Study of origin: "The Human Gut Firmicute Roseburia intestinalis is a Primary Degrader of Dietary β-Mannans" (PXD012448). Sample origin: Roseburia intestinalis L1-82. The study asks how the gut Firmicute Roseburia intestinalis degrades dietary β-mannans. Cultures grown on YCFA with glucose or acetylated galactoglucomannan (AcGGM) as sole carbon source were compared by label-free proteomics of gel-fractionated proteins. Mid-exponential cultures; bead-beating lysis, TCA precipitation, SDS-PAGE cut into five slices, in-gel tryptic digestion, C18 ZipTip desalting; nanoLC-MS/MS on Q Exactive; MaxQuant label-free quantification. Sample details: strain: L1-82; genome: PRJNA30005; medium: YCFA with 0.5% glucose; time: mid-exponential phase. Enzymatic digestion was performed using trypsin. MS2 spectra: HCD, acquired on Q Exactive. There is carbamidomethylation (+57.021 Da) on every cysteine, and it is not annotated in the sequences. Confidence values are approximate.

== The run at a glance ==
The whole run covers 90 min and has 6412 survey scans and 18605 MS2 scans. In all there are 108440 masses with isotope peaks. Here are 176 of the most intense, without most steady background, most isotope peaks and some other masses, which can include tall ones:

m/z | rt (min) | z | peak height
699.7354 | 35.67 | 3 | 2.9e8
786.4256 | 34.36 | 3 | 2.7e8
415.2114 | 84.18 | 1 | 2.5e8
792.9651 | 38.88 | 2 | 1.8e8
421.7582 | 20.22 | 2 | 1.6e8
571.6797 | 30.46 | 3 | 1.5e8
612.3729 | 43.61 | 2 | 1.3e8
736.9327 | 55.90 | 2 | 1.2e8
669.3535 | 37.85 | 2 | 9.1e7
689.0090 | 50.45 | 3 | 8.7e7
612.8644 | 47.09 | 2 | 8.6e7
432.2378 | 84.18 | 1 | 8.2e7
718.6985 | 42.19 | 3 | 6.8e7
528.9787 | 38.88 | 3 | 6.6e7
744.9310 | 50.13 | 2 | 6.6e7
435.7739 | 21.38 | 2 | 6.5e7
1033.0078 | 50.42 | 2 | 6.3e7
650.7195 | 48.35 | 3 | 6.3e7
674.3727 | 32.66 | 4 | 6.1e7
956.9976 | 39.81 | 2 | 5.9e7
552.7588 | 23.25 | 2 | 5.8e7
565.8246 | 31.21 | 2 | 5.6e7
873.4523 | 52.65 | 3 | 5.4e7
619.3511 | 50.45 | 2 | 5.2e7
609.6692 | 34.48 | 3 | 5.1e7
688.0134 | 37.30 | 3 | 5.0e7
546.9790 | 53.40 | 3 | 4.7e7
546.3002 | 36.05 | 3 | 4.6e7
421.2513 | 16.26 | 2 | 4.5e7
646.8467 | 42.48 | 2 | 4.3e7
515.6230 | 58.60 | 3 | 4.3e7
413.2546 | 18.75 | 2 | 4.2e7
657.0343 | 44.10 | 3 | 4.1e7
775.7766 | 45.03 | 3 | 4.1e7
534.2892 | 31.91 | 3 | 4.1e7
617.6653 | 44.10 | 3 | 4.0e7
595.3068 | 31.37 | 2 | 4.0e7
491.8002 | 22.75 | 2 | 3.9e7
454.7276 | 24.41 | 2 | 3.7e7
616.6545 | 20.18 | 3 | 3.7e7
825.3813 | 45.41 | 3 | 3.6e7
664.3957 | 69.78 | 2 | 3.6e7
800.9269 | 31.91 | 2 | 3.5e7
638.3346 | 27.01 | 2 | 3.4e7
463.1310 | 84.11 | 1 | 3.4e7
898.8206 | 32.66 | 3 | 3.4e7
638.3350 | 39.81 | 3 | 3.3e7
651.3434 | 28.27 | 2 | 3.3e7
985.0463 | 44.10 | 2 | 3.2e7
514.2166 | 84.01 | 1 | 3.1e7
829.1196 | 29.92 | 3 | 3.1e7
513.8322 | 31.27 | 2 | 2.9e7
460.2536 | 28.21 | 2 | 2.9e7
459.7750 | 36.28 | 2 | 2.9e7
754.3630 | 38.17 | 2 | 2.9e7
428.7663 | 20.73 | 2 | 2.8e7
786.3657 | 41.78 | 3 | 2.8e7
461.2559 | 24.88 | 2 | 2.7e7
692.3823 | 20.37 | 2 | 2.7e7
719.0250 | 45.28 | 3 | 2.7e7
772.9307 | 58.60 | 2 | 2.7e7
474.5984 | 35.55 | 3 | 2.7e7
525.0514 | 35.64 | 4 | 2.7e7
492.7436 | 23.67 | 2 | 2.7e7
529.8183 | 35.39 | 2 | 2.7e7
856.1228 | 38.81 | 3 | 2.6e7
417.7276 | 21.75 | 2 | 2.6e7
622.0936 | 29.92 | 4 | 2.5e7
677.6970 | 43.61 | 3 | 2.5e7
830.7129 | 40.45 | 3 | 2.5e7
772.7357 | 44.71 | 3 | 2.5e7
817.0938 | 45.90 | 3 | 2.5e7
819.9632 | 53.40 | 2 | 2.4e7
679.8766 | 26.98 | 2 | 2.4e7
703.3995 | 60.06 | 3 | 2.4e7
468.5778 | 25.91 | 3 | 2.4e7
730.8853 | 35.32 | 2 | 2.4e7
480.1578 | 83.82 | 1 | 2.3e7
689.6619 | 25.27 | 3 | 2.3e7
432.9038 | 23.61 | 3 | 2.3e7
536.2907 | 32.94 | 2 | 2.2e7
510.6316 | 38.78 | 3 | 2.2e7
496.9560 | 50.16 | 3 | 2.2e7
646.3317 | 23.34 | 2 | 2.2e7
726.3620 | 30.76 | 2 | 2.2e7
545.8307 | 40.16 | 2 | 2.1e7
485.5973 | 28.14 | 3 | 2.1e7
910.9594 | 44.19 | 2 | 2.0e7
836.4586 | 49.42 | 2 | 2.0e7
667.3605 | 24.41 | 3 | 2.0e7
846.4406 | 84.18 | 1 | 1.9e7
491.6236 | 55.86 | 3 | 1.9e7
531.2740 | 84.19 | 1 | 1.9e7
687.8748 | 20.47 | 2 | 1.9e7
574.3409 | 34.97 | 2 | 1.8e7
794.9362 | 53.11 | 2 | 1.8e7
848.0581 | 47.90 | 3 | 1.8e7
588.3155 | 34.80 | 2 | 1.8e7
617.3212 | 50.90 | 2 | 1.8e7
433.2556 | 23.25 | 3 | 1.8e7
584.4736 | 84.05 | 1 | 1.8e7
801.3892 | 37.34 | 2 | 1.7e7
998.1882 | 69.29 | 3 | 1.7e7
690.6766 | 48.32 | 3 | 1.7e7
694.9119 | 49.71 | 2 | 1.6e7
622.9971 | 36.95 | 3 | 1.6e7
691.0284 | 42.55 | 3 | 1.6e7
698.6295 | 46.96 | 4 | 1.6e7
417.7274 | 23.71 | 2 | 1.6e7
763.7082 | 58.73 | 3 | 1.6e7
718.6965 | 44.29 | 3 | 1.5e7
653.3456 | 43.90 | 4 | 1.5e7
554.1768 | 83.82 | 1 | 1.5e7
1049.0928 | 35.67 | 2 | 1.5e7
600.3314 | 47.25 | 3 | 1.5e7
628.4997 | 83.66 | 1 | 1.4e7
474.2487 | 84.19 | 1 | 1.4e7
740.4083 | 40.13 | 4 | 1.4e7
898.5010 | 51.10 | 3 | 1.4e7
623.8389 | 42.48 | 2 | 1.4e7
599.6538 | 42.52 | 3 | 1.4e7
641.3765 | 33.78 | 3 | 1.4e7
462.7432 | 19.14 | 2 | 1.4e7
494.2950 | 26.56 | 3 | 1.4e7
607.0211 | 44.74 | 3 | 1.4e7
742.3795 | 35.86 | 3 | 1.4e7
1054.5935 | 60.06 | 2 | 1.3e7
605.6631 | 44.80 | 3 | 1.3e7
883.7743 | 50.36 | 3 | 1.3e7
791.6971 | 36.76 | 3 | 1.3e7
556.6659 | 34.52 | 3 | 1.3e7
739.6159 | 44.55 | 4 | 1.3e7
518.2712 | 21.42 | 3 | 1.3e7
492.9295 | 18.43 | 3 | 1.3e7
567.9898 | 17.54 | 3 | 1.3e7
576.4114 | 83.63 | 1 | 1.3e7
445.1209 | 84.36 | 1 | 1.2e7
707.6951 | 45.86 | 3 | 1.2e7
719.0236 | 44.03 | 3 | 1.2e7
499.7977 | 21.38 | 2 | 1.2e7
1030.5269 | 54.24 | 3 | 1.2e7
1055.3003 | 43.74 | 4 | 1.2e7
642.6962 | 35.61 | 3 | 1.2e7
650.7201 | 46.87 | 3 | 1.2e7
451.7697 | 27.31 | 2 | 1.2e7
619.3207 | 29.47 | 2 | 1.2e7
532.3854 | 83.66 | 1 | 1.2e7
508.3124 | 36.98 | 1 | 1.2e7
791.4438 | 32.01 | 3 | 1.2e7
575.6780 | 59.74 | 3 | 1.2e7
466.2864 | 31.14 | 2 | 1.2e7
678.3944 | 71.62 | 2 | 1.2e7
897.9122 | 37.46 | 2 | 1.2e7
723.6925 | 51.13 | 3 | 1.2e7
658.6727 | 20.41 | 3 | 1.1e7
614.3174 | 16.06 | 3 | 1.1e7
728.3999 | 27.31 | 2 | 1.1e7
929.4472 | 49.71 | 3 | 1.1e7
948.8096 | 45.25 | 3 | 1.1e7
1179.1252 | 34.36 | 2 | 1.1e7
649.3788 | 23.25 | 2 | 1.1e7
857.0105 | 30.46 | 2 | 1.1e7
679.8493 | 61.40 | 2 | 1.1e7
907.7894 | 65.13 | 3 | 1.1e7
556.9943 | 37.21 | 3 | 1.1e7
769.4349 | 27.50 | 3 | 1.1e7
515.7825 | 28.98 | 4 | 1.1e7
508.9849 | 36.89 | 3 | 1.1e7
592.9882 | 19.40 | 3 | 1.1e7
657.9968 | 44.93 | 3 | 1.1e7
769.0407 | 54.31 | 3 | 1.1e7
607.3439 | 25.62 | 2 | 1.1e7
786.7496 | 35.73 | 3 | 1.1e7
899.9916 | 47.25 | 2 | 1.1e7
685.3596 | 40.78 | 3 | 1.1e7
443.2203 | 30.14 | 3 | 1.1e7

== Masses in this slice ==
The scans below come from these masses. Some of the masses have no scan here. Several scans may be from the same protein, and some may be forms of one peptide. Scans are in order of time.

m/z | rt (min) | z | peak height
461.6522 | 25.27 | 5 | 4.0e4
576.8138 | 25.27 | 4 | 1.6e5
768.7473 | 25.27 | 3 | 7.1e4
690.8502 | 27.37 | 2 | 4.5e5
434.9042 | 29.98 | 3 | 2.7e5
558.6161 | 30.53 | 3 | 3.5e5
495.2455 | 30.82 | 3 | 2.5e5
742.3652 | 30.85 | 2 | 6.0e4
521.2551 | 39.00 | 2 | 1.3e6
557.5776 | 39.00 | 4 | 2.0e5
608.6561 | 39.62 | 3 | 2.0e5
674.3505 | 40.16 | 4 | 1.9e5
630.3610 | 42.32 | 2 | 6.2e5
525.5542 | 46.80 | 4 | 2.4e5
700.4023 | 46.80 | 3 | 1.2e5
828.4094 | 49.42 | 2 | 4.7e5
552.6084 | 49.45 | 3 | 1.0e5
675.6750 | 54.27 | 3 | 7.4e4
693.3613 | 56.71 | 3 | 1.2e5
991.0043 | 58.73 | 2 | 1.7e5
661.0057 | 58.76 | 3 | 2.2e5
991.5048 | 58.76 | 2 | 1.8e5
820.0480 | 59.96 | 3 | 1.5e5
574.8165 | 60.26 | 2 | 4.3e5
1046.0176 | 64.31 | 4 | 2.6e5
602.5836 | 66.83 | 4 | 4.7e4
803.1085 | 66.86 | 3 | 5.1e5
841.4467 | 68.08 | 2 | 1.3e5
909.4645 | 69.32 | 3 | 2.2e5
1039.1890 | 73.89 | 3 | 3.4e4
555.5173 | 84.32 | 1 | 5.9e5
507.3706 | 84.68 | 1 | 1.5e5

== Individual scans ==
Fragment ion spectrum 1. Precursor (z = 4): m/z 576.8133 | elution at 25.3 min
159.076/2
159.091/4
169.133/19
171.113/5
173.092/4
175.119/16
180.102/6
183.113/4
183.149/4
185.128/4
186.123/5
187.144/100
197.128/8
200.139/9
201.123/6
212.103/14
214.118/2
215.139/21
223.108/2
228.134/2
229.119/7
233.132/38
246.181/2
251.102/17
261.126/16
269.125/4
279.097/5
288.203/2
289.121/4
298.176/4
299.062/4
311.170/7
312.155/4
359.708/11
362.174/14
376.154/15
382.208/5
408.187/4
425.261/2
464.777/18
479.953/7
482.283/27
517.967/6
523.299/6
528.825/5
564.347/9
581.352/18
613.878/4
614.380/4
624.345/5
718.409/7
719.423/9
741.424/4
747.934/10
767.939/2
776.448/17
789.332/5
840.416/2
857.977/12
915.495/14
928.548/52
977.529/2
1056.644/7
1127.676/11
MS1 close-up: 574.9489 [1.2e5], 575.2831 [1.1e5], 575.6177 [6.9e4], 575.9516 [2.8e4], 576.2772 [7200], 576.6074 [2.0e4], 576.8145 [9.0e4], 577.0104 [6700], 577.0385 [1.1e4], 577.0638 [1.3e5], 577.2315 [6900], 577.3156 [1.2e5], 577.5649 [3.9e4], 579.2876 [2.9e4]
Peak labels:
171.113  internal-VA
175.119  y1
186.123  internal-NV-CO
187.144  a2
197.128  b2-H2O
200.139  internal-AK
201.123  internal-ID-CO
212.103  internal-PN
214.118  internal-NV
215.139  b2
229.119  internal-ID
233.132  y4-NH3(2+)
251.102  internal-DY-CO
261.126  internal-IM(ox)
269.125  internal-GPN
279.097  internal-DY
288.203  y2
298.176  b3-CH4SO
311.170  internal-PNV
359.708  y6(2+)
362.174  b3
376.154  internal-M(ox)ID
382.208  internal-PNVA
425.261  y3
464.777  y8(2+)
479.953  y13(3+)
482.283  y4
517.967  y15(3+)
528.825  y9(2+)
564.347  y10(2+)
581.352  y5
613.878  y11(2+)
614.380  y11(2+) iso1
718.409  y6
719.423  y13(2+)
747.934  y14(2+)
767.939  y15-NH3(2+)
776.448  y15(2+)
857.977  y16(2+)
915.495  y17(2+)
928.548  y8
1056.644  y9
1127.676  y10
Candidate peptides:
  TIM(ox)IDYGGPNVAKPLHVGHLR 0.99

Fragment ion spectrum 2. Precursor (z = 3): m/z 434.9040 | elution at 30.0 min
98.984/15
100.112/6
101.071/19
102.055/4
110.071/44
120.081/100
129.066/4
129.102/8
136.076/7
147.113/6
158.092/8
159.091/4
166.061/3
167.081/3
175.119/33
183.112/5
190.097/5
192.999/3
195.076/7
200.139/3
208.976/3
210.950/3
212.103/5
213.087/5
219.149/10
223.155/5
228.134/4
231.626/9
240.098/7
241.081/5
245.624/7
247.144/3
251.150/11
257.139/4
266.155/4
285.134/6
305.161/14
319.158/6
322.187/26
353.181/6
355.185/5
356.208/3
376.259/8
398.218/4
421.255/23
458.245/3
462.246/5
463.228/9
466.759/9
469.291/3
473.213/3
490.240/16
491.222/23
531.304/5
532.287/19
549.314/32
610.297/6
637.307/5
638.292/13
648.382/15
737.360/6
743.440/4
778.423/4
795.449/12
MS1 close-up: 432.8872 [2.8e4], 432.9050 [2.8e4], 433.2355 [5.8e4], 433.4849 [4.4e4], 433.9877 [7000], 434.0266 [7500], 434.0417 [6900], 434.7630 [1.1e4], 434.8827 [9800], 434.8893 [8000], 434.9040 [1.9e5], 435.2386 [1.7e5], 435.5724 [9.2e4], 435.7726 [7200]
Peak labels:
101.071  a1
102.055  imm(E)
110.071  imm(H)
120.081  imm(F)
158.092  y1-NH3
175.119  y1
200.139  internal-VQ-CO
219.149  internal-FV-CO
223.155  internal-LH-CO
228.134  internal-VQ
240.098  b2-H2O
241.081  b2-NH3
245.624  b4-H2O(2+)
247.144  internal-FV
251.150  internal-LH
257.139  internal-HF-CO
285.134  internal-HF
305.161  y2-NH3
319.158  b5-H2O(2+)
322.187  y2
353.181  b3-H2O
398.218  internal-LHF
421.255  y3
458.245  y7-NH3(2+)
466.759  y7(2+)
490.240  b4-H2O
491.222  b4-NH3
531.304  y4-H2O
532.287  y4-NH3
549.314  y4
637.307  b5-H2O
638.292  b5-NH3
648.382  y5
737.360  b6-NH3
778.423  y6-NH3
795.449  y6
Candidate peptides:
  QELHFVQVFR 0.99

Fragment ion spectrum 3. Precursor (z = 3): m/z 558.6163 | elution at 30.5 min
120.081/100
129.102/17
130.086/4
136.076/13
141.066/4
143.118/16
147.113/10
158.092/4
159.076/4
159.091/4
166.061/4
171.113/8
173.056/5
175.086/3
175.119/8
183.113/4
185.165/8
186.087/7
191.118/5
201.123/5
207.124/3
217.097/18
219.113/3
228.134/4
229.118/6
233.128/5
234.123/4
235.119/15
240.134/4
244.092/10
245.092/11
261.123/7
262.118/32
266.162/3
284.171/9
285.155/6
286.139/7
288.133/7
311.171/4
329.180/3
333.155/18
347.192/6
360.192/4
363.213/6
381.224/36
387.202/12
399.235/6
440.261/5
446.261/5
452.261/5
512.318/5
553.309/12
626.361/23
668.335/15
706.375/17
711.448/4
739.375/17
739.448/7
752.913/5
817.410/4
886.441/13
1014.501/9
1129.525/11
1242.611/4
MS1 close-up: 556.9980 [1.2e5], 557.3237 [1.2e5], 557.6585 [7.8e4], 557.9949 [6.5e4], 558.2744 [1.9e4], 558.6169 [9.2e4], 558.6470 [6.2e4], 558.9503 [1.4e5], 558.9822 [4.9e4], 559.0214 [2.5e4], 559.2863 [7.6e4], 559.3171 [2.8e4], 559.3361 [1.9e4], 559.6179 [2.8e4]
Peak labels:
120.081  imm(F)
129.102  y1-H2O
130.086  y1-NH3
143.118  internal-AV-CO
147.113  y1
158.092  internal-NA-CO
171.113  internal-AV
173.056  internal-DG
186.087  internal-NA
191.118  y3(2+)
201.123  internal-ID-CO
207.124  internal-PH-CO
219.113  internal-AF
229.118  internal-ID
234.123  a2
235.119  internal-PH
244.092  internal-DGA
245.092  b2-NH3
262.118  b2
266.162  y2-H2O
284.171  y2
285.155  internal-NAV
286.139  internal-IDG
333.155  b3
363.213  y3-H2O
381.224  y3
452.261  y4
553.309  y5
668.335  y6
739.375  y7
886.441  y8
1014.501  y10
1129.525  y11
1242.611  y12
Candidate peptides:
  FNAVIDGAFADTAPHK 0.99

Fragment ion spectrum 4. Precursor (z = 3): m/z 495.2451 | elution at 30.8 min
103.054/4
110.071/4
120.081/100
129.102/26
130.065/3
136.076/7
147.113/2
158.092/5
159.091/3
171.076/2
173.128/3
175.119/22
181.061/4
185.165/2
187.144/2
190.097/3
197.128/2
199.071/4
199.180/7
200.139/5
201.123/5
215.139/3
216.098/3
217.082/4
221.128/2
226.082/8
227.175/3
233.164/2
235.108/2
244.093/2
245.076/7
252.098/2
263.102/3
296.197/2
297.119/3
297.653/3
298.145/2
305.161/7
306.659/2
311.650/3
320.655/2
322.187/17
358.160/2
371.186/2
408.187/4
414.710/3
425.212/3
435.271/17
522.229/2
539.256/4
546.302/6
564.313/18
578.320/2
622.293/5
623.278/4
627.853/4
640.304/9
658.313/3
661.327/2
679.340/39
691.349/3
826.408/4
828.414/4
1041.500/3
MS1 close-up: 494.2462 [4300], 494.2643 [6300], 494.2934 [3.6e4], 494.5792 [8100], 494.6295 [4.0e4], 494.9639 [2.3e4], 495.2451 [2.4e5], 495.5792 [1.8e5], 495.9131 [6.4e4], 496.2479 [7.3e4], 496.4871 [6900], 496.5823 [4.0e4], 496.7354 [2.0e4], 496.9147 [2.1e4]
Peak labels:
120.081  imm(F)
158.092  y1-NH3
175.119  y1
200.139  internal-AK
216.098  a2
217.082  internal-DE-CO
226.082  b2-H2O
235.108  internal-FD-CO
244.093  b2
245.076  internal-DE
263.102  internal-FD
297.119  b3-H2O
305.161  y2-NH3
320.655  b6-H2O(2+)
322.187  y2
358.160  internal-DEL
425.212  b4-H2O
435.271  y3
539.256  b5-H2O
546.302  y4-H2O
564.313  y4
640.304  b6-H2O
658.313  b6
661.327  y5-H2O
679.340  y5
826.408  y6
1041.500  y8
Candidate peptides:
  ENAKNTFDELFR 0.99

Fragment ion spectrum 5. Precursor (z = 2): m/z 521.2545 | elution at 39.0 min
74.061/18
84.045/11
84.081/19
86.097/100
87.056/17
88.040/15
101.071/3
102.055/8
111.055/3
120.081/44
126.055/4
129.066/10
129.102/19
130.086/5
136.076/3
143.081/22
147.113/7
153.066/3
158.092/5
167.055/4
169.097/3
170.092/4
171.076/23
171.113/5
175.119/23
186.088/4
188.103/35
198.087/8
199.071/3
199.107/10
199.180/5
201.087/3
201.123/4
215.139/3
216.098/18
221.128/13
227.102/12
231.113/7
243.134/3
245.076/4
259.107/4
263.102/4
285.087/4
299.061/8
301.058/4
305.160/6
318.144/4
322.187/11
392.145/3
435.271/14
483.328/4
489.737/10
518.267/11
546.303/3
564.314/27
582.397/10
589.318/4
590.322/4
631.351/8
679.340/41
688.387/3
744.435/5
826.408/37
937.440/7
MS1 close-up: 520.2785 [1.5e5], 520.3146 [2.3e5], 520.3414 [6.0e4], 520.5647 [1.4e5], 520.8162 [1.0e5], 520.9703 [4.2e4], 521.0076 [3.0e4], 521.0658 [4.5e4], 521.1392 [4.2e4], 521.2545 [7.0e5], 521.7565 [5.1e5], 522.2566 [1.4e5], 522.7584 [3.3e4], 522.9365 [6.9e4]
Compared with scan 4, this peptide measures about 442.22 Da lighter. Recurring here: that scan's y1, y2, y3, y4, y5 and y6. Moved by the same mass: that scan's b6 to 216.098 (b2 here).
Peak labels:
74.061  imm(T)
84.045  imm(E-H2O)
86.097  imm(L/I)
87.056  a1
88.040  imm(D)
102.055  imm(E)
120.081  imm(F)
158.092  y1-NH3
175.119  y1
188.103  a2
198.087  b2-H2O
199.071  b2-NH3
215.139  internal-EL-CO
216.098  b2
243.134  internal-EL
245.076  internal-DE
263.102  internal-FD
305.160  y2-NH3
322.187  y2
392.145  internal-FDE
435.271  y3
546.303  y4-H2O
564.314  y4
679.340  y5
826.408  y6
Candidate peptides:
  NTFDELFR 0.99

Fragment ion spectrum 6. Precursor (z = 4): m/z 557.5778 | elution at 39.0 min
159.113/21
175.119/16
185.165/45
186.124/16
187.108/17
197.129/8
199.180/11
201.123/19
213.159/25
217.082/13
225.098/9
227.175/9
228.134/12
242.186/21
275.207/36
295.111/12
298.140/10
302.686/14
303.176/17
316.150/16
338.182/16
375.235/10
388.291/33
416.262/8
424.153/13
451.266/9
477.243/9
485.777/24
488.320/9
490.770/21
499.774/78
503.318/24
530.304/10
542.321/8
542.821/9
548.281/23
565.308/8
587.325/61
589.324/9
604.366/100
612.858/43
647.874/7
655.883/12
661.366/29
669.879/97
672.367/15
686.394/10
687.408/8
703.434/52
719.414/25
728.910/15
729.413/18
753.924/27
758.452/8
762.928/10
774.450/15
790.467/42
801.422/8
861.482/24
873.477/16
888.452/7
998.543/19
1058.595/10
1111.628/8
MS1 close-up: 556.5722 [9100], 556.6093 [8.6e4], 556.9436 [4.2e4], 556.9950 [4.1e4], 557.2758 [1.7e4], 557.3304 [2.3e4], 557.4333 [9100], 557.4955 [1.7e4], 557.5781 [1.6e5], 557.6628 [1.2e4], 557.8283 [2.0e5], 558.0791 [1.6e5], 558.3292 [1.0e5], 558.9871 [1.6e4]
Peak labels:
159.113  internal-VS-CO
186.124  b2
187.108  internal-VS
199.180  internal-LL-CO
201.123  internal-LS
217.082  internal-TD
225.098  internal-SH
227.175  internal-LL
228.134  internal-LN
242.186  internal-LK
275.207  y2
298.140  internal-VTD-H2O
302.686  y5(2+)
316.150  internal-VTD
338.182  internal-LSH
388.291  y3
451.266  internal-LLSH
477.243  b4
490.770  b9-H2O(2+)
499.774  b9(2+)
503.318  y4
548.281  b5
604.366  y5
612.858  b11(2+)
661.366  b6
669.879  b12(2+)
703.434  y6
719.414  b13(2+)
753.924  b14-H2O(2+)
762.928  b14(2+)
774.450  b7
790.467  y7
861.482  b8
998.543  b9
1111.628  b10
Candidate peptides:
  KGYQALLSHILNVSVTDLKK 0.99

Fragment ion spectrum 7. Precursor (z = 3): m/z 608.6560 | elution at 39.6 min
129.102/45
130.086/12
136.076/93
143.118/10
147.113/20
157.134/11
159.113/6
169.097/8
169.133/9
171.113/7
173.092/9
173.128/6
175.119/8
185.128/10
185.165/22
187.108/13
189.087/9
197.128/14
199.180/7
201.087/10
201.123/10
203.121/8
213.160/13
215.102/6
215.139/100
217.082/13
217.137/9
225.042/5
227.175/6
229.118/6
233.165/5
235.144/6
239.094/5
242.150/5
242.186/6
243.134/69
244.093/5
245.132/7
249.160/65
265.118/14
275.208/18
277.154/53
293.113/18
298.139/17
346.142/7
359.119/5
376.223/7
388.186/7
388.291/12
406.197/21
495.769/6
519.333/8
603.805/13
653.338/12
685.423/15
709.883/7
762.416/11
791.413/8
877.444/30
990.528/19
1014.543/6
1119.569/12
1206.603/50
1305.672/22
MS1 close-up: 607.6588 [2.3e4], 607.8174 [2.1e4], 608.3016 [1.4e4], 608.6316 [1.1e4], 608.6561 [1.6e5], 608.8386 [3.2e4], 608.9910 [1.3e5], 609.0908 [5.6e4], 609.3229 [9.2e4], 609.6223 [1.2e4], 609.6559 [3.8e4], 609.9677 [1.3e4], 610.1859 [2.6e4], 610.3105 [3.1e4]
Peak labels:
129.102  y1-H2O
130.086  y1-NH3
136.076  imm(Y)
147.113  y1
159.113  internal-VS-CO
169.097  internal-VS-H2O
185.165  internal-LV-CO
187.108  internal-VS
189.087  internal-SE-CO
201.123  internal-ID-CO
213.160  internal-LV
215.139  a2
217.082  internal-SE
217.137  internal-ML-CO
229.118  internal-ID
242.186  internal-LK
243.134  b2
244.093  internal-NE
245.132  internal-ML
249.160  internal-YL-CO
265.118  internal-EY-CO
275.208  y2
277.154  internal-YL
293.113  internal-EY
359.119  internal-DNE
376.223  internal-YLV
388.186  b3-H2O
388.291  y3
406.197  b3
495.769  y8(2+)
519.333  y4
603.805  y10(2+)
653.338  y11(2+)
709.883  y12(2+)
762.416  y6
791.413  y13(2+)
877.444  y7
990.528  y8
1119.569  y9
1206.603  y10
1305.672  y11
Candidate peptides:
  LEYLVSEIDNEMLKK 0.99

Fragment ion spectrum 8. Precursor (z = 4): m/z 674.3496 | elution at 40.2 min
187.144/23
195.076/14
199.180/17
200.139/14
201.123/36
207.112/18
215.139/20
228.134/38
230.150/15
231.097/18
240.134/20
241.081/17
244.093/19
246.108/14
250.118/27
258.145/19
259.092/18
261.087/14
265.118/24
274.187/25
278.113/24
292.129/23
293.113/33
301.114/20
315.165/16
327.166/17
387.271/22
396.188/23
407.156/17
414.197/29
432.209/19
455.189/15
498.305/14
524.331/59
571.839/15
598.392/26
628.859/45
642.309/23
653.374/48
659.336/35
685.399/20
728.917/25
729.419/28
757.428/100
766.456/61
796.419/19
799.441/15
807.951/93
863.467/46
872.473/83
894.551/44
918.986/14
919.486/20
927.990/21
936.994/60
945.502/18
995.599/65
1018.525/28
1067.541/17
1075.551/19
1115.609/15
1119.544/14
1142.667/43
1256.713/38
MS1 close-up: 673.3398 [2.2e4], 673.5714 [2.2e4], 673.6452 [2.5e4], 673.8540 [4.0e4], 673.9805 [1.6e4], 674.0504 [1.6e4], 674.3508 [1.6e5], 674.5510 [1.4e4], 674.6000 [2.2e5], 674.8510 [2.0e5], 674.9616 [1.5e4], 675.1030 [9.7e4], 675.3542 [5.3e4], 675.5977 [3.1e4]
Peak labels:
200.139  internal-LN-CO
201.123  internal-SL
228.134  internal-LN
230.150  a3
231.097  internal-ET
240.134  b3-H2O
241.081  internal-EE-H2O
246.108  internal-TGS
250.118  internal-NY-CO
258.145  b3
259.092  internal-EE
265.118  internal-YE-CO
274.187  y2
278.113  internal-NY
293.113  internal-YE
315.165  internal-SLN
327.166  b4-H2O
387.271  y3
407.156  internal-NYE
414.197  b5-H2O
432.209  b5
498.305  y8(2+)
524.331  y4
571.839  y9(2+)
628.859  y10(2+)
642.309  b7-NH3
653.374  y5
659.336  b7
685.399  y11(2+)
728.917  y12(2+)
729.419  y12(2+) iso1
757.428  y13(2+)
766.456  y6
799.441  y14-NH3(2+)
807.951  y14(2+)
863.467  y15-H2O(2+)
872.473  y15(2+)
894.551  y7
927.990  y16-H2O(2+)
936.994  y16(2+)
995.599  y8
1018.525  y17(2+)
1075.551  y18(2+)
1142.667  y9
1256.713  y10
Candidate peptides:
  IGSSSLNYEETGSLNFTKLEHLVR 0.99

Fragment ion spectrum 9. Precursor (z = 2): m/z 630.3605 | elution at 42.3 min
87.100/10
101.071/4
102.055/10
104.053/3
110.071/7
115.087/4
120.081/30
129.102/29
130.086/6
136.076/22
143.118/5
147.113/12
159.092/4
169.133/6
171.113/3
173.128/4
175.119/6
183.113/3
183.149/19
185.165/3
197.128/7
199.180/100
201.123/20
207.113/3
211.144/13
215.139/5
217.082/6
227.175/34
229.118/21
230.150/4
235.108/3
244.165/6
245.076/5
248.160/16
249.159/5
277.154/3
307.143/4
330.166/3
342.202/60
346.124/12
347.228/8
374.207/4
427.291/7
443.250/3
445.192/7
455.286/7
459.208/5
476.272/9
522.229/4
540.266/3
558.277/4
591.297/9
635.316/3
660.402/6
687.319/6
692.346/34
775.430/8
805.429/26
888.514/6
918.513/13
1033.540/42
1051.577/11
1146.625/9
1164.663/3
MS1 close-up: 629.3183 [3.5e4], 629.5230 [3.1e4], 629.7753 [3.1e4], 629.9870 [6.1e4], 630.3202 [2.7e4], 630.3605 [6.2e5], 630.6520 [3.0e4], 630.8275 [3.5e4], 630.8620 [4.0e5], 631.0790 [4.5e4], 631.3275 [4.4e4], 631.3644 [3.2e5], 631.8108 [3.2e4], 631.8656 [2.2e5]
Peak labels:
102.055  imm(E)
129.102  y1-H2O
130.086  y1-NH3
147.113  y1
173.128  internal-VT-CO
183.113  internal-VT-H2O
197.128  internal-IT-H2O
199.180  a2
201.123  internal-VT
215.139  internal-IT
217.082  internal-TD
227.175  b2
229.118  internal-LD
230.150  y2-H2O
245.076  internal-DE
248.160  y2
330.166  internal-ITD
342.202  b3
346.124  internal-TDE
347.228  y3
427.291  a4
443.250  internal-DLIT
445.192  internal-TDEV
455.286  b4
459.208  internal-ITDE
476.272  y4
591.297  y5
692.346  y6
805.429  y7
918.513  y8
1033.540  y9
1146.625  y10
Candidate peptides:
  ILDLITDEVTK 0.99

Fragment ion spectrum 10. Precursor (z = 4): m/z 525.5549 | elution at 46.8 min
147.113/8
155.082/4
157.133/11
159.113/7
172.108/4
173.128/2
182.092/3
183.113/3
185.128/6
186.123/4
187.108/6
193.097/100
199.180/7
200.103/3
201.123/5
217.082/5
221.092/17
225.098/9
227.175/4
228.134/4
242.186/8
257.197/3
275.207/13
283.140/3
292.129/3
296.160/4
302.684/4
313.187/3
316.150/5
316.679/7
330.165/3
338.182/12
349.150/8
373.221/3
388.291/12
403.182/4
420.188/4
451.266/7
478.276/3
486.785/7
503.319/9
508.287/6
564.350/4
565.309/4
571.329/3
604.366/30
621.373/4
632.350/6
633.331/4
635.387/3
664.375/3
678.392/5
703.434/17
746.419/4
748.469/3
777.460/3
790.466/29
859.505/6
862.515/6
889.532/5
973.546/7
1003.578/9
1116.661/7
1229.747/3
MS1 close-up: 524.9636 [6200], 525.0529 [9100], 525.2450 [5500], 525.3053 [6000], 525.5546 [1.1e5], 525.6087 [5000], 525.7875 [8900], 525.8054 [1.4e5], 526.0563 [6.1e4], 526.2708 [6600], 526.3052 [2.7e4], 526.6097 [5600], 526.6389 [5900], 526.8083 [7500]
Relative to scan 6, the neutral mass is about 128.09 Da lighter. Recurring here: that scan's y2, y3, y4, y5, y5(2+), y6 and y7. Shifted by that mass: that scan's b4 to 349.150 (b3 here), b5 to 420.188 (b4 here).
Peak labels:
147.113  y1
157.133  internal-AL-CO
159.113  internal-VS-CO
172.108  internal-QA-CO
173.128  internal-LS-CO
183.113  internal-LS-H2O
185.128  internal-AL
187.108  internal-VS
193.097  a2
199.180  internal-LL-CO
200.103  internal-QA
201.123  internal-LS
217.082  internal-TD
221.092  b2
225.098  internal-SH
227.175  internal-LL
228.134  internal-LN
242.186  internal-LK
257.197  y2-H2O
275.207  y2
292.129  internal-YQ
302.684  y5(2+)
313.187  internal-QAL
316.150  internal-VTD
330.165  internal-TDL
338.182  internal-LSH
349.150  b3
388.291  y3
403.182  internal-SVTD
420.188  b4
451.266  internal-LLSH
478.276  internal-HILN
503.319  y4
604.366  y5
703.434  y6
790.466  y7
889.532  y8
1003.578  y9
1116.661  y10
1229.747  y11
Candidate peptides:
  GYQALLSHILNVSVTDLKK 0.99

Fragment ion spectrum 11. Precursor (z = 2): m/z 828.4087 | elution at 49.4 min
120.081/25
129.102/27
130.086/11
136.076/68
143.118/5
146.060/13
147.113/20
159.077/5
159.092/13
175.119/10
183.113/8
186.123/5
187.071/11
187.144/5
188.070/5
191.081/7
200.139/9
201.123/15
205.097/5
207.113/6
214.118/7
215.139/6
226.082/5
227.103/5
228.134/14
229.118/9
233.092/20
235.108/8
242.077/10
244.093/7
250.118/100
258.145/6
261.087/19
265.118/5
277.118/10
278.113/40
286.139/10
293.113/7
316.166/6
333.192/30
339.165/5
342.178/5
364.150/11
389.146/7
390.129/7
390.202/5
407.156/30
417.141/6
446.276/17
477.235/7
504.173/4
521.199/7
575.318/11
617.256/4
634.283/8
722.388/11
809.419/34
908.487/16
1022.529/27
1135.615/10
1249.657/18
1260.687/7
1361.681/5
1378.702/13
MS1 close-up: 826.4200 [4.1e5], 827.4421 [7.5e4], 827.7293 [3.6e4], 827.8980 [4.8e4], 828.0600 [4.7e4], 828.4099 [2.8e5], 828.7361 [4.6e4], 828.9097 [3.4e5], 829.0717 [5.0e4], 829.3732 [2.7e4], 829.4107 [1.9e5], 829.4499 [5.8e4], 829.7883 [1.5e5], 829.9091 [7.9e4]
Peak labels:
120.081  imm(F)
129.102  y1-H2O
130.086  y1-NH3
136.076  imm(Y)
147.113  y1
159.092  imm(W)
186.123  internal-NV-CO
200.139  internal-NL-CO
207.113  internal-SF-CO
214.118  internal-NV
226.082  internal-EN-H2O
228.134  internal-NL
235.108  internal-SF
244.093  internal-EN
250.118  a2
261.087  b2-NH3
265.118  internal-YE-CO
277.118  internal-FE
278.113  b2
293.113  internal-YE
316.166  y2-NH3
333.192  y2
342.178  internal-NLN
364.150  internal-SFE
389.146  b3-H2O
390.129  b3-NH3
390.202  internal-FEL
407.156  b3
446.276  y3
477.235  internal-SFEL
504.173  b4-NH3
521.199  b4
575.318  y4
617.256  b5-NH3
634.283  b5
722.388  y5
809.419  y6
908.487  y7
1022.529  y8
1135.615  y9
1249.657  y10
1361.681  y11-NH3
1378.702  y11
Candidate peptides:
  NYENLNVSFELWK 0.99

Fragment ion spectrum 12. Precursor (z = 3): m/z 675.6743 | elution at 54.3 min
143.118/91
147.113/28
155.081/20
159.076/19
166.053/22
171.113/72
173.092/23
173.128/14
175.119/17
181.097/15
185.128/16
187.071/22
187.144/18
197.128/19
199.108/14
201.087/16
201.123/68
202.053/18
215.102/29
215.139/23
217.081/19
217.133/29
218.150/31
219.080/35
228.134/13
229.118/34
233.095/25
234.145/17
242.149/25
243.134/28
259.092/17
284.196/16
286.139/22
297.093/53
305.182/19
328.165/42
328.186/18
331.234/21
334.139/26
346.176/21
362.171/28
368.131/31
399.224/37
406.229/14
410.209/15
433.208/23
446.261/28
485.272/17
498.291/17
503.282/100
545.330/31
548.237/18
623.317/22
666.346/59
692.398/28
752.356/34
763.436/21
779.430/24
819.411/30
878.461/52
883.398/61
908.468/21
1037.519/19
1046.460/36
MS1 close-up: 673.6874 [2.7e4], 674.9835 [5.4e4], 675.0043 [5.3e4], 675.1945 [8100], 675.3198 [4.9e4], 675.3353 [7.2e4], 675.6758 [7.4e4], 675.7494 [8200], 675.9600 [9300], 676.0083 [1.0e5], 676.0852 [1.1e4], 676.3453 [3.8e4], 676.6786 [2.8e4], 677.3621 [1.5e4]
Peak labels:
147.113  y1
173.092  a2
201.087  b2
234.145  y2
305.182  y3
406.229  y4
485.272  y5-H2O
503.282  y5
666.346  y6
779.430  y7
908.468  y8
1037.519  y9
Candidate peptides:
  EAPFTISELEEIYPTASK 0.99

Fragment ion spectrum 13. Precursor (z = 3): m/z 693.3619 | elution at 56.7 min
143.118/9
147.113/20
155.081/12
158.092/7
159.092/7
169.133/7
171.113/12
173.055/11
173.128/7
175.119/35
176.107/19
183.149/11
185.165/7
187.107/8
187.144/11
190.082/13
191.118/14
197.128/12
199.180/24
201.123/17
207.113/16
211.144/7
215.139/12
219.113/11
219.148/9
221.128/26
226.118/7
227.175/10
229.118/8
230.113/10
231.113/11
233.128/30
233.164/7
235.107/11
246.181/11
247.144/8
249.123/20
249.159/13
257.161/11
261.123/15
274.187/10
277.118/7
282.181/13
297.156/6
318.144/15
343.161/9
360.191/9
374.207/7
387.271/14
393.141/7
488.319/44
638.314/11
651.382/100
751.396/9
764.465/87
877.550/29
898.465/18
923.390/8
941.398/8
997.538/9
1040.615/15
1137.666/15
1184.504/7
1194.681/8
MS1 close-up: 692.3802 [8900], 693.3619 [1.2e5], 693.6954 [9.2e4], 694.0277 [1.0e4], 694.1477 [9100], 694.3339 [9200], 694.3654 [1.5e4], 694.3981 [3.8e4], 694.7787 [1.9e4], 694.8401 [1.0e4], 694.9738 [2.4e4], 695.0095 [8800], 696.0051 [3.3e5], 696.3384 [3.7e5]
Peak labels:
155.081  internal-GP
158.092  y1-NH3
175.119  y1
187.144  internal-TI-CO
197.128  internal-TI-H2O
199.180  internal-IL-CO
207.113  internal-SF-CO
215.139  internal-TI
221.128  a2
227.175  internal-IL
231.113  b2-H2O
233.128  internal-PY-CO
235.107  internal-SF
249.123  b2
257.161  y2-NH3
261.123  internal-PY
274.187  y2
277.118  internal-FE
318.144  b3-H2O
374.207  internal-PYI
387.271  y3
488.319  y4
651.382  y5
764.465  y6
877.550  y7
923.390  b9-H2O
941.398  b9
1040.615  y8
1137.666  y9
1194.681  y10
Candidate peptides:
  FTSFEGNTGPYILYTIVR 0.99

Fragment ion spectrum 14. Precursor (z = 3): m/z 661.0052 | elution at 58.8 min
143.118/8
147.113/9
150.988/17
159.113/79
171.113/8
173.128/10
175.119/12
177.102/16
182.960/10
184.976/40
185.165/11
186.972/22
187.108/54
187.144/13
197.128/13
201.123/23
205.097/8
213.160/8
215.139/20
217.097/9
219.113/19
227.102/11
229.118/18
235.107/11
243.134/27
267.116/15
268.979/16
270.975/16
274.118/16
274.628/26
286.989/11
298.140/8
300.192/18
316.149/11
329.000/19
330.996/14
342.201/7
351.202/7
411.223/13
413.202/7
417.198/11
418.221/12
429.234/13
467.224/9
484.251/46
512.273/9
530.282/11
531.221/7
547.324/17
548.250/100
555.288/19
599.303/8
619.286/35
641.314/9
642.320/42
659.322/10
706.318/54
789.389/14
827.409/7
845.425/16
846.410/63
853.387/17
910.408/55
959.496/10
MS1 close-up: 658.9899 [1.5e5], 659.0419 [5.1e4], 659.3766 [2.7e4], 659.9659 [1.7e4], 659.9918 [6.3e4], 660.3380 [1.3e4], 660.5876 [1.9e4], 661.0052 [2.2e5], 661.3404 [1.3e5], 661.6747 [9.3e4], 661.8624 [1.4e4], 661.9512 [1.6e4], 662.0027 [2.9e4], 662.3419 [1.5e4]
Peak labels:
143.118  internal-LG-CO
159.113  a2
171.113  internal-LG
173.128  internal-SI-CO
177.102  internal-GF-CO
185.165  internal-VL-CO
187.108  b2
201.123  internal-SI
205.097  internal-GF
213.160  internal-VL
215.139  internal-LE-CO
217.097  y3-H2O(2+)
227.102  internal-PE
229.118  internal-ID
235.107  internal-FS
243.134  internal-LE
274.628  y4(2+)
298.140  internal-APE
300.192  b3
316.149  internal-SID
342.201  internal-VLE
411.223  b4-H2O
417.198  internal-TSID
429.234  b4
484.251  y4-CH4SO
512.273  b5-H2O
530.282  b5
531.221  y4-NH3
548.250  y4
555.288  y5-CH4SO
599.303  b6-H2O
619.286  y5
642.320  y6-CH4SO
706.318  y6
789.389  y7-CH4SO
827.409  b8-H2O
845.425  b8
846.410  y8-CH4SO
853.387  y7
910.408  y8
959.496  y9-CH4SO
Candidate peptides:
  SVLETSIDLLGFSAPERM(ox) 0.99

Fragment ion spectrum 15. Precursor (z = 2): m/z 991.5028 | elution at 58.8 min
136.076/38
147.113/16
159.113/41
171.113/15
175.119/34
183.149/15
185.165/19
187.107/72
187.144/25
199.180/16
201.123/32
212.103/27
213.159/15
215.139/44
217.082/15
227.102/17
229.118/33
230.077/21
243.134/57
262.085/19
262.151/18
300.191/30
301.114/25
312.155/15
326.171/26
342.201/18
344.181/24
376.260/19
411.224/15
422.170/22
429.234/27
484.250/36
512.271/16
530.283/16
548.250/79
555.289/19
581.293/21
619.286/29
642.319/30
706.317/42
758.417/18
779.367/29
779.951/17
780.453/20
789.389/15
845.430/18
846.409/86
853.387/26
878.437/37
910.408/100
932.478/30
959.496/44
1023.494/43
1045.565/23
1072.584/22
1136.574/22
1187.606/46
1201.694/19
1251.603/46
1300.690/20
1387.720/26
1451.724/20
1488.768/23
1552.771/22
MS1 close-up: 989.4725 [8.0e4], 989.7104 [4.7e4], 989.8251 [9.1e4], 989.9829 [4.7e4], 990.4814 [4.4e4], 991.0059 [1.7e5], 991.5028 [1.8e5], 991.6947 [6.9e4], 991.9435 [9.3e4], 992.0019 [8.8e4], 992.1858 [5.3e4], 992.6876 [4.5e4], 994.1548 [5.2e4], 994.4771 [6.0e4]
Peak labels:
159.113  a2
187.107  b2
300.191  b3
326.171  internal-LET-H2O
342.201  internal-VLE
344.181  internal-LET
411.224  b4-H2O
429.234  b4
484.250  y4-CH4SO
512.271  b5-H2O
530.283  b5
548.250  y4
555.289  y5-CH4SO
619.286  y5
642.319  y6-CH4SO
706.317  y6
789.389  y7-CH4SO
845.430  b8
846.409  y8-CH4SO
853.387  y7
910.408  y8
959.496  y9-CH4SO
1023.494  y9
1072.584  y10-CH4SO
1136.574  y10
1187.606  y11-CH4SO
1251.603  y11
1300.690  y12-CH4SO
1387.720  y13-CH4SO
1451.724  y13
1488.768  y14-CH4SO
1552.771  y14
Candidate peptides:
  SVLETSIDLLGFSAPERM(ox) selected as M+1 0.99

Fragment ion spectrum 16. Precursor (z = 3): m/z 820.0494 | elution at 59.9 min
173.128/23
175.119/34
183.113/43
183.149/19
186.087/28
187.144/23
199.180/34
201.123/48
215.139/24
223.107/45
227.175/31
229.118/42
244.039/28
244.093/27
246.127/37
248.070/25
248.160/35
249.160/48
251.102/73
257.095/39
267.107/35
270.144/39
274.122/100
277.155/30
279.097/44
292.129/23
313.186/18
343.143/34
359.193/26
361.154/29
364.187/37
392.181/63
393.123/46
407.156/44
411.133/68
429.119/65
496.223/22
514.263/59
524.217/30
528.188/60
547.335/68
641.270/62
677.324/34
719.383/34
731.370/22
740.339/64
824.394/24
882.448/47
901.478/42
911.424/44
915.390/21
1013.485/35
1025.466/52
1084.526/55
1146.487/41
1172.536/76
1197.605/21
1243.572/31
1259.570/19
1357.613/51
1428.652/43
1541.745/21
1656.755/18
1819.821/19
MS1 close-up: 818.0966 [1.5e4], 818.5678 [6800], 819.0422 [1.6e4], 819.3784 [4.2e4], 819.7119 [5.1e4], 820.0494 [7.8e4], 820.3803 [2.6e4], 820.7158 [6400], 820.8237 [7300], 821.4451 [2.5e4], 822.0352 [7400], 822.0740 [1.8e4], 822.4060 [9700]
Peak labels:
246.127  a2
248.160  y2
274.122  b2
343.143  b3-H2O
359.193  y3-H2O
361.154  b3
364.187  internal-SYI
392.181  internal-IYD
393.123  internal-CSY-H2O
411.133  internal-CSY
496.223  a4
514.263  y4
524.217  b4
677.324  y5
824.394  y6
911.424  y7
915.390  b7
1025.466  y8
1172.536  y9
1243.572  y10
1357.613  y11
1428.652  y12
1541.745  y13
1656.755  y14
1819.821  y15
Candidate peptides:
  ICSYIYDLANAFNSFYHETK selected as M+2 0.99

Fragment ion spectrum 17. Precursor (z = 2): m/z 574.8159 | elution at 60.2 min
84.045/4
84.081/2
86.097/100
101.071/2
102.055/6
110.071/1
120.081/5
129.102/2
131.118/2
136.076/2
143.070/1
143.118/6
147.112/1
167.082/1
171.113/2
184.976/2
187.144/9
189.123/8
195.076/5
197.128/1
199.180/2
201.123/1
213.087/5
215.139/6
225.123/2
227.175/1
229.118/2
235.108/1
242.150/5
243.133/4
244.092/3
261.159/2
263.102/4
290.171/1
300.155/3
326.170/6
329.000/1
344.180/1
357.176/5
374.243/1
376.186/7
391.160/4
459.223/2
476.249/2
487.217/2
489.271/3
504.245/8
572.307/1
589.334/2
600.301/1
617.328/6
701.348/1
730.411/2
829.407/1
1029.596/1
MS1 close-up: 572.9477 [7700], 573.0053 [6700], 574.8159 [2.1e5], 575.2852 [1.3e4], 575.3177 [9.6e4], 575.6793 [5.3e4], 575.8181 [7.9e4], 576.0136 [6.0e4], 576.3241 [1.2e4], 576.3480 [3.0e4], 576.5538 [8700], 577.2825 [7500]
Peak labels:
84.045  imm(E-H2O)
86.097  imm(L/I)
101.071  imm(Q)
102.055  imm(E)
120.081  imm(F)
171.113  y2-H2O
187.144  internal-TI-CO
189.123  y2
197.128  internal-TI-H2O
199.180  internal-IL-CO
215.139  internal-TI
225.123  b2-NH3
227.175  internal-IL
235.108  internal-DF-CO
242.150  b2
243.133  internal-LE
244.092  internal-QD
261.159  internal-FI
263.102  internal-DF
290.171  y3
326.170  internal-LET-H2O
344.180  internal-LET
357.176  b3
374.243  internal-FIL
376.186  internal-DFI
391.160  internal-QDF
476.249  a4
487.217  b4-NH3
489.271  internal-DFIL
504.245  b4
589.334  a5
600.301  b5-NH3
617.328  b5
730.411  b6
Candidate peptides:
  IQDFILETIG 0.99

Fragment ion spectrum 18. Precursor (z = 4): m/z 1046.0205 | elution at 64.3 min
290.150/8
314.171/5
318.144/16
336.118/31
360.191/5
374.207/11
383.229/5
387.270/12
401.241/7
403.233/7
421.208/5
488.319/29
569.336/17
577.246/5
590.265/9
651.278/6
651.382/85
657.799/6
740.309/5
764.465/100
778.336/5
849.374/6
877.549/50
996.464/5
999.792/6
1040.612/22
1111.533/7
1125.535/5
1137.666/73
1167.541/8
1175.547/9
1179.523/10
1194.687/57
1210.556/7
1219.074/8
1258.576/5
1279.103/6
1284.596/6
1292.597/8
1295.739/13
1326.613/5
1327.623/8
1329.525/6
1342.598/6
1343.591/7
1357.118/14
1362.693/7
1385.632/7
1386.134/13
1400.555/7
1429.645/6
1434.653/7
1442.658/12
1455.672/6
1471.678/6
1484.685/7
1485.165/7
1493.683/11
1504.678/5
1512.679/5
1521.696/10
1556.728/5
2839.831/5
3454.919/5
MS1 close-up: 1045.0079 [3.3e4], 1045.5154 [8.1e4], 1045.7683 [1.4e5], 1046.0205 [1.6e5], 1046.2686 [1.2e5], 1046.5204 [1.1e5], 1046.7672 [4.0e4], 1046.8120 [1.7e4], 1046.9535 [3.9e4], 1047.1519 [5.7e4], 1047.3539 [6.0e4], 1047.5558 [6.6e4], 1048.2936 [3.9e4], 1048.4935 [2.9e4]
Peak labels:
318.144  internal-GPY
336.118  b3
374.207  internal-PYI
387.270  y3
488.319  y4
569.336  y9(2+)
590.265  b11(2+)
651.382  y5
764.465  y6
778.336  b7
849.374  b8
877.549  y7
1040.612  y8
1137.666  y9
1175.547  b20(2+)
1179.523  b11
1194.687  y10
1210.556  b21-NH3(2+)
1219.074  b21(2+)
1292.597  b22(2+)
1295.739  y11
1342.598  b12
1343.591  b12 iso1
1357.118  b23(2+)
1362.693  y23(2+)
1385.632  b24(2+)
1386.134  b24(2+) iso1
1442.658  b25(2+)
1455.672  b13
1512.679  b27-H2O(2+)
1521.696  b27(2+)
Candidate peptides:
  YGDLSNQASKDYIFDIDRFTSFEGNTGPYILYTIVR selected as M+2 0.99

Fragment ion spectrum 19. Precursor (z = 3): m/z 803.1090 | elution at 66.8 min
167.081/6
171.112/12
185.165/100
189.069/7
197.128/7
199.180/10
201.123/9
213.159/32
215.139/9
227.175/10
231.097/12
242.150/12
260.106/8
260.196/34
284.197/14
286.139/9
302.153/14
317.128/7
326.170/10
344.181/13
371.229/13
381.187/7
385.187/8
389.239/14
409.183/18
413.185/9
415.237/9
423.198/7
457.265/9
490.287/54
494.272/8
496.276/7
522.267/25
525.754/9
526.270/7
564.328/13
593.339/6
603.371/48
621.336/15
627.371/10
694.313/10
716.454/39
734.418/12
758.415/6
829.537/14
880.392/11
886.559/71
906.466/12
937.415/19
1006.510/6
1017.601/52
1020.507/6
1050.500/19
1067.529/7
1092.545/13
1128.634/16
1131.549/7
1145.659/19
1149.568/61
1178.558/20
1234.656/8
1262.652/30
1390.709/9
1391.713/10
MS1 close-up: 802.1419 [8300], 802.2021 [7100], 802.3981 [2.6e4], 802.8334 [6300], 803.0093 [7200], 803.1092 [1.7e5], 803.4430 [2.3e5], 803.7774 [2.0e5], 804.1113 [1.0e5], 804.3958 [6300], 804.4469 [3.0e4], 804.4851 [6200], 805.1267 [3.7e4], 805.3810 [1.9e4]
Peak labels:
171.112  internal-IG
185.165  a2
189.069  internal-MG
197.128  internal-IT-H2O
199.180  internal-LI-CO
213.159  b2
215.139  internal-IT
227.175  internal-LI
231.097  internal-TE
242.150  internal-LQ
260.106  internal-QM
260.196  y2
284.197  internal-GLI
286.139  internal-IGD
302.153  internal-MGL
317.128  internal-QMG
326.170  internal-ITE-H2O
344.181  internal-ITE
371.229  y3-H2O
389.239  y3
409.183  internal-GDVH
415.237  internal-MGLI
423.198  internal-HLGD
457.265  internal-IITE
490.287  y4
564.328  y10-H2O(2+)
593.339  a6
603.371  y5
621.336  b6
716.454  y6
734.418  b7
829.537  y7
886.559  y8
906.466  b9
1017.601  y9
1092.545  b10
1128.634  y10-NH3
1131.549  b11-H2O
1145.659  y10
1149.568  b11
1234.656  a12
1262.652  b12
1390.709  b13
1391.713  b13 iso1
Candidate peptides:
  VIGDVHLGDWGLQMGLIITELK 0.98

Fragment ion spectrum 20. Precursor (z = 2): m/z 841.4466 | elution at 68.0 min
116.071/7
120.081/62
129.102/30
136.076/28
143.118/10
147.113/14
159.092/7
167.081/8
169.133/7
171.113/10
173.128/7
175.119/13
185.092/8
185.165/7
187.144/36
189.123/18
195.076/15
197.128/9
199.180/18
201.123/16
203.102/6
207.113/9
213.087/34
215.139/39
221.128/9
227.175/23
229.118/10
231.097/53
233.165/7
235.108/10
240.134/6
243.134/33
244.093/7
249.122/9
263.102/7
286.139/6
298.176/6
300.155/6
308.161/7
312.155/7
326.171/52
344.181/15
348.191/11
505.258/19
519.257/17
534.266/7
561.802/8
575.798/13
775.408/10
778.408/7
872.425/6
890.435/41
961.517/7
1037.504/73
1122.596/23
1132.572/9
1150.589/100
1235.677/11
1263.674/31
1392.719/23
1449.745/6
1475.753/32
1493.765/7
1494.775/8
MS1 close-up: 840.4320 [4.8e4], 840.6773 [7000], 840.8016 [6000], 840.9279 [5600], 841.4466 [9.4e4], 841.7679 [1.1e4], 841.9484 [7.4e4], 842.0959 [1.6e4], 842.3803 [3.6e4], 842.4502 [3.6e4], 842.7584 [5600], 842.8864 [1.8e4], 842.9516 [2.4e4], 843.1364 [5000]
Compared with scan 17, the neutral mass is about 533.26 Da heavier. Recurring here: scan 17's y2. Moved by the same mass: scan 17's b2 to 775.408 (b6 here), b3 to 890.435 (b7 here), b4 to 1037.504 (b8 here), b5 to 1150.589 (b9 here), b6 to 1263.674 (b10 here).
Peak labels:
120.081  imm(F)
171.113  y2-H2O
187.144  internal-TI-CO
189.123  y2
197.128  internal-TI-H2O
199.180  internal-IL-CO
203.102  a2
213.087  b2-H2O
215.139  internal-TI
221.128  internal-TF-CO
227.175  internal-IL
231.097  b2
235.108  internal-DF-CO
243.134  internal-LE
244.093  internal-QD
249.122  internal-TF
263.102  internal-DF
326.171  internal-LET-H2O
344.181  internal-LET
519.257  b8(2+)
534.266  b4
575.798  b9(2+)
775.408  b6
872.425  b7-H2O
890.435  b7
1037.504  b8
1122.596  a9
1132.572  b9-H2O
1150.589  b9
1235.677  a10
1263.674  b10
1392.719  b11
1475.753  b12-H2O
1493.765  b12
1494.775  b12 iso1
Candidate peptides:
  ETFRIQDFILETIG 0.99

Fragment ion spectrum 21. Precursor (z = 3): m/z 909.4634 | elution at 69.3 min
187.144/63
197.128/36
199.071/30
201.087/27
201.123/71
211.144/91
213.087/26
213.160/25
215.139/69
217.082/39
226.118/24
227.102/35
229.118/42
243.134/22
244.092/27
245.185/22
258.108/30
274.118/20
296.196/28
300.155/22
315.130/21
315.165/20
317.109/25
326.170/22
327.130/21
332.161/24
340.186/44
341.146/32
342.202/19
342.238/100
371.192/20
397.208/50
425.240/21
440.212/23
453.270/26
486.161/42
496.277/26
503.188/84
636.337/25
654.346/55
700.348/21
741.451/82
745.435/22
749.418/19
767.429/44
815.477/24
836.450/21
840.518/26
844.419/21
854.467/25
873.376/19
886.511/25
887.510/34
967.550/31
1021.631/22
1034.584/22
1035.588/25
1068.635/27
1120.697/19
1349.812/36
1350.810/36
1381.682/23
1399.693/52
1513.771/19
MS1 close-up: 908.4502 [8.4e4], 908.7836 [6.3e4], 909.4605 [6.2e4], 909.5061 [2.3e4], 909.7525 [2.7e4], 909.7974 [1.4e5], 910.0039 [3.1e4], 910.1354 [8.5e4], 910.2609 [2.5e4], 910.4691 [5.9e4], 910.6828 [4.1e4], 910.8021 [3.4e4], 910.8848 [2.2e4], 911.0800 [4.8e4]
Peak labels:
245.185  y2
258.108  internal-AEG
300.155  internal-EGI
315.165  b3
317.109  internal-SND
326.170  internal-DPI
327.130  internal-NDP
340.186  internal-PEI
342.238  y3
371.192  internal-IAEG
440.212  internal-NDPI
453.270  internal-PEIL
503.188  internal-WSND
636.337  b6-H2O
654.346  b6
700.348  b13(2+)
749.418  b7-H2O
767.429  b7
836.450  b8-H2O
844.419  y7
854.467  b8
967.550  b9
1381.682  b13-H2O
1399.693  b13
Candidate peptides:
  EGKPEILSLTDSEIAEGIWSNDPIL 0.90
Looks chimeric with: LVEELKPLVVSDDVEVVYCVPAIDIVPVVEAVK, 4+, precursor 909.50. Ions: b2 213.160, b3 342.202, y7 741.451, y8 840.518, b9 1021.631, y10 1068.635, b10 1120.697

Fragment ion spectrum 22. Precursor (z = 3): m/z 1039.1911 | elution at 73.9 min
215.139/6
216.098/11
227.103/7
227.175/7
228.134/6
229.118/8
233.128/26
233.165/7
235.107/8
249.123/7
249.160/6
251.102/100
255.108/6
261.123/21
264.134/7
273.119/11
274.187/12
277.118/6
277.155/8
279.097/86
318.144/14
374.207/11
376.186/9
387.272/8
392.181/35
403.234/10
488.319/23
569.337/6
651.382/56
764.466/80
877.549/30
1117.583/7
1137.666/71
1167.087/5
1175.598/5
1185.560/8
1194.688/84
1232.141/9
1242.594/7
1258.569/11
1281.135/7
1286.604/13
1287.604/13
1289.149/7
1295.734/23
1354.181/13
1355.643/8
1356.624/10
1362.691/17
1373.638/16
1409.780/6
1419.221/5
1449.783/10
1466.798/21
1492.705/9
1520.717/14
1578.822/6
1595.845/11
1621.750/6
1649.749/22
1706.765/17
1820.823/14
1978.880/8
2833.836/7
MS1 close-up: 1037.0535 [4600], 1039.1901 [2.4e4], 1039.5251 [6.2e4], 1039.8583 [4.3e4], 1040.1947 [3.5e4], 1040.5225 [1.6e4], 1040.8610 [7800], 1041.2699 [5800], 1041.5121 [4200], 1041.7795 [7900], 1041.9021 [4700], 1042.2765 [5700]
Relative to scan 13, this peptide measures about 1037.49 Da heavier. The peaks in common include scan 13's y2, y3, y4, y5, y6, y7, y9 and y10. Moved by the same mass: scan 13's b2 to 1286.604 (b10 here), b9 to 1978.880 (b17 here).
Peak labels:
215.139  internal-TI
216.098  internal-NT
227.175  internal-IL
229.118  internal-DI
233.128  internal-PY-CO
235.107  internal-SF
249.123  internal-FT
249.160  internal-YI-CO
251.102  a2
255.108  internal-GNT-H2O
261.123  internal-PY
273.119  internal-GNT
274.187  y2
277.118  internal-FE
277.155  internal-YI
279.097  b2
318.144  internal-GPY
374.207  internal-PYI
376.186  internal-IFD
387.272  y3
392.181  b3
488.319  y4
569.337  y9(2+)
651.382  y5
764.466  y6
877.549  y7
1117.583  y19(2+)
1137.666  y9
1185.560  b9
1194.688  y10
1286.604  b10
1287.604  b10 iso1
1289.149  y22(2+)
1295.734  y11
1354.181  y23-NH3(2+)
1362.691  y23(2+)
1373.638  b11
1409.780  y12
1419.221  y24(2+)
1449.783  y13-NH3
1466.798  y13
1492.705  a12
1520.717  b12
1578.822  y14-NH3
1595.845  y14
1621.750  a13
1649.749  b13
1706.765  b14
1820.823  b15
1978.880  b17
Candidate peptides:
  DYIFDIDRFTSFEGNTGPYILYTIVR 0.99

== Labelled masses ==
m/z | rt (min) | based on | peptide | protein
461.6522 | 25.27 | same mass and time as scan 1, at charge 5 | TIM(ox)IDYGGPNVAKPLHVGHLR | argS
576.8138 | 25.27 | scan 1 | TIM(ox)IDYGGPNVAKPLHVGHLR | argS
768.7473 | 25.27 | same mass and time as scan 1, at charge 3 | TIM(ox)IDYGGPNVAKPLHVGHLR | argS
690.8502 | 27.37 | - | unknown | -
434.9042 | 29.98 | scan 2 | QELHFVQVFR | argS
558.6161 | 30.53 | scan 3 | FNAVIDGAFADTAPHK | argS
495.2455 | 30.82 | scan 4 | ENAKNTFDELFR | proB
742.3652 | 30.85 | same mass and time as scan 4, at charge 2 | ENAKNTFDELFR | proB
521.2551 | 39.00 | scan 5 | NTFDELFR | proB
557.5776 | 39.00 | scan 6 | KGYQALLSHILNVSVTDLKK | argS
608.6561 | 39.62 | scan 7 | LEYLVSEIDNEMLKK | argS
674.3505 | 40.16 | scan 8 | IGSSSLNYEETGSLNFTKLEHLVR | proB
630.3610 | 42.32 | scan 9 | ILDLITDEVTK | argS
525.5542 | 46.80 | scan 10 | GYQALLSHILNVSVTDLKK | argS
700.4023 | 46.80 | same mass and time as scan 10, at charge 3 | GYQALLSHILNVSVTDLKK | argS
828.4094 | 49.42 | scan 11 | NYENLNVSFELWK | argS
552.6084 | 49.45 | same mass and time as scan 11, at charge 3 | NYENLNVSFELWK | argS
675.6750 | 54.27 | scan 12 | EAPFTISELEEIYPTASK | argS
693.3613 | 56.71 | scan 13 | FTSFEGNTGPYILYTIVR | argS
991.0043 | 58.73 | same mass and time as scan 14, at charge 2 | SVLETSIDLLGFSAPERM(ox) | argS
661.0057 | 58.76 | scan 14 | SVLETSIDLLGFSAPERM(ox) | argS
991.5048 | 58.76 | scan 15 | SVLETSIDLLGFSAPERM(ox) selected as M+1 | argS
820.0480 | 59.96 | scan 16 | ICSYIYDLANAFNSFYHETK selected as M+2 | argS
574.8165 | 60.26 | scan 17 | IQDFILETIG | proB
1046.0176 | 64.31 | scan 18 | YGDLSNQASKDYIFDIDRFTSFEGNTGPYILYTIVR selected as M+2 | argS
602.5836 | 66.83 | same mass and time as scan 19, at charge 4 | VIGDVHLGDWGLQMGLIITELK | argS
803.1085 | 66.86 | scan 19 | VIGDVHLGDWGLQMGLIITELK | argS
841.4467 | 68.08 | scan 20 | ETFRIQDFILETIG | proB
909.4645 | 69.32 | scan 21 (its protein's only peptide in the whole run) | EGKPEILSLTDSEIAEGIWSNDPIL | Methionine aminopeptidase (A0A173VDA6) (rests on one peptide)
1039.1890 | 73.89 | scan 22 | DYIFDIDRFTSFEGNTGPYILYTIVR | argS
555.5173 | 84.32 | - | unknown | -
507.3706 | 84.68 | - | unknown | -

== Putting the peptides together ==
- Scans 1, 2, 3, 6, 7, 9, 10, 11, 12, 13, 14, 15, 16, 18, 19 and 22: 15 peptides of Arginine--tRNA ligase (argS, C7GC78). These scans cover residues 4-14, 116-136, 155-176, 196-213, 237-269, 353-362, 402-416, 448-483, 521-556 and 578-595 of its 595 residues.
- Scans 4, 5, 8, 17 and 20: 5 peptides of Glutamate 5-kinase (proB, C7G7F4). These scans cover residues 18-41, 123-134 and 270-283 of its 283 residues.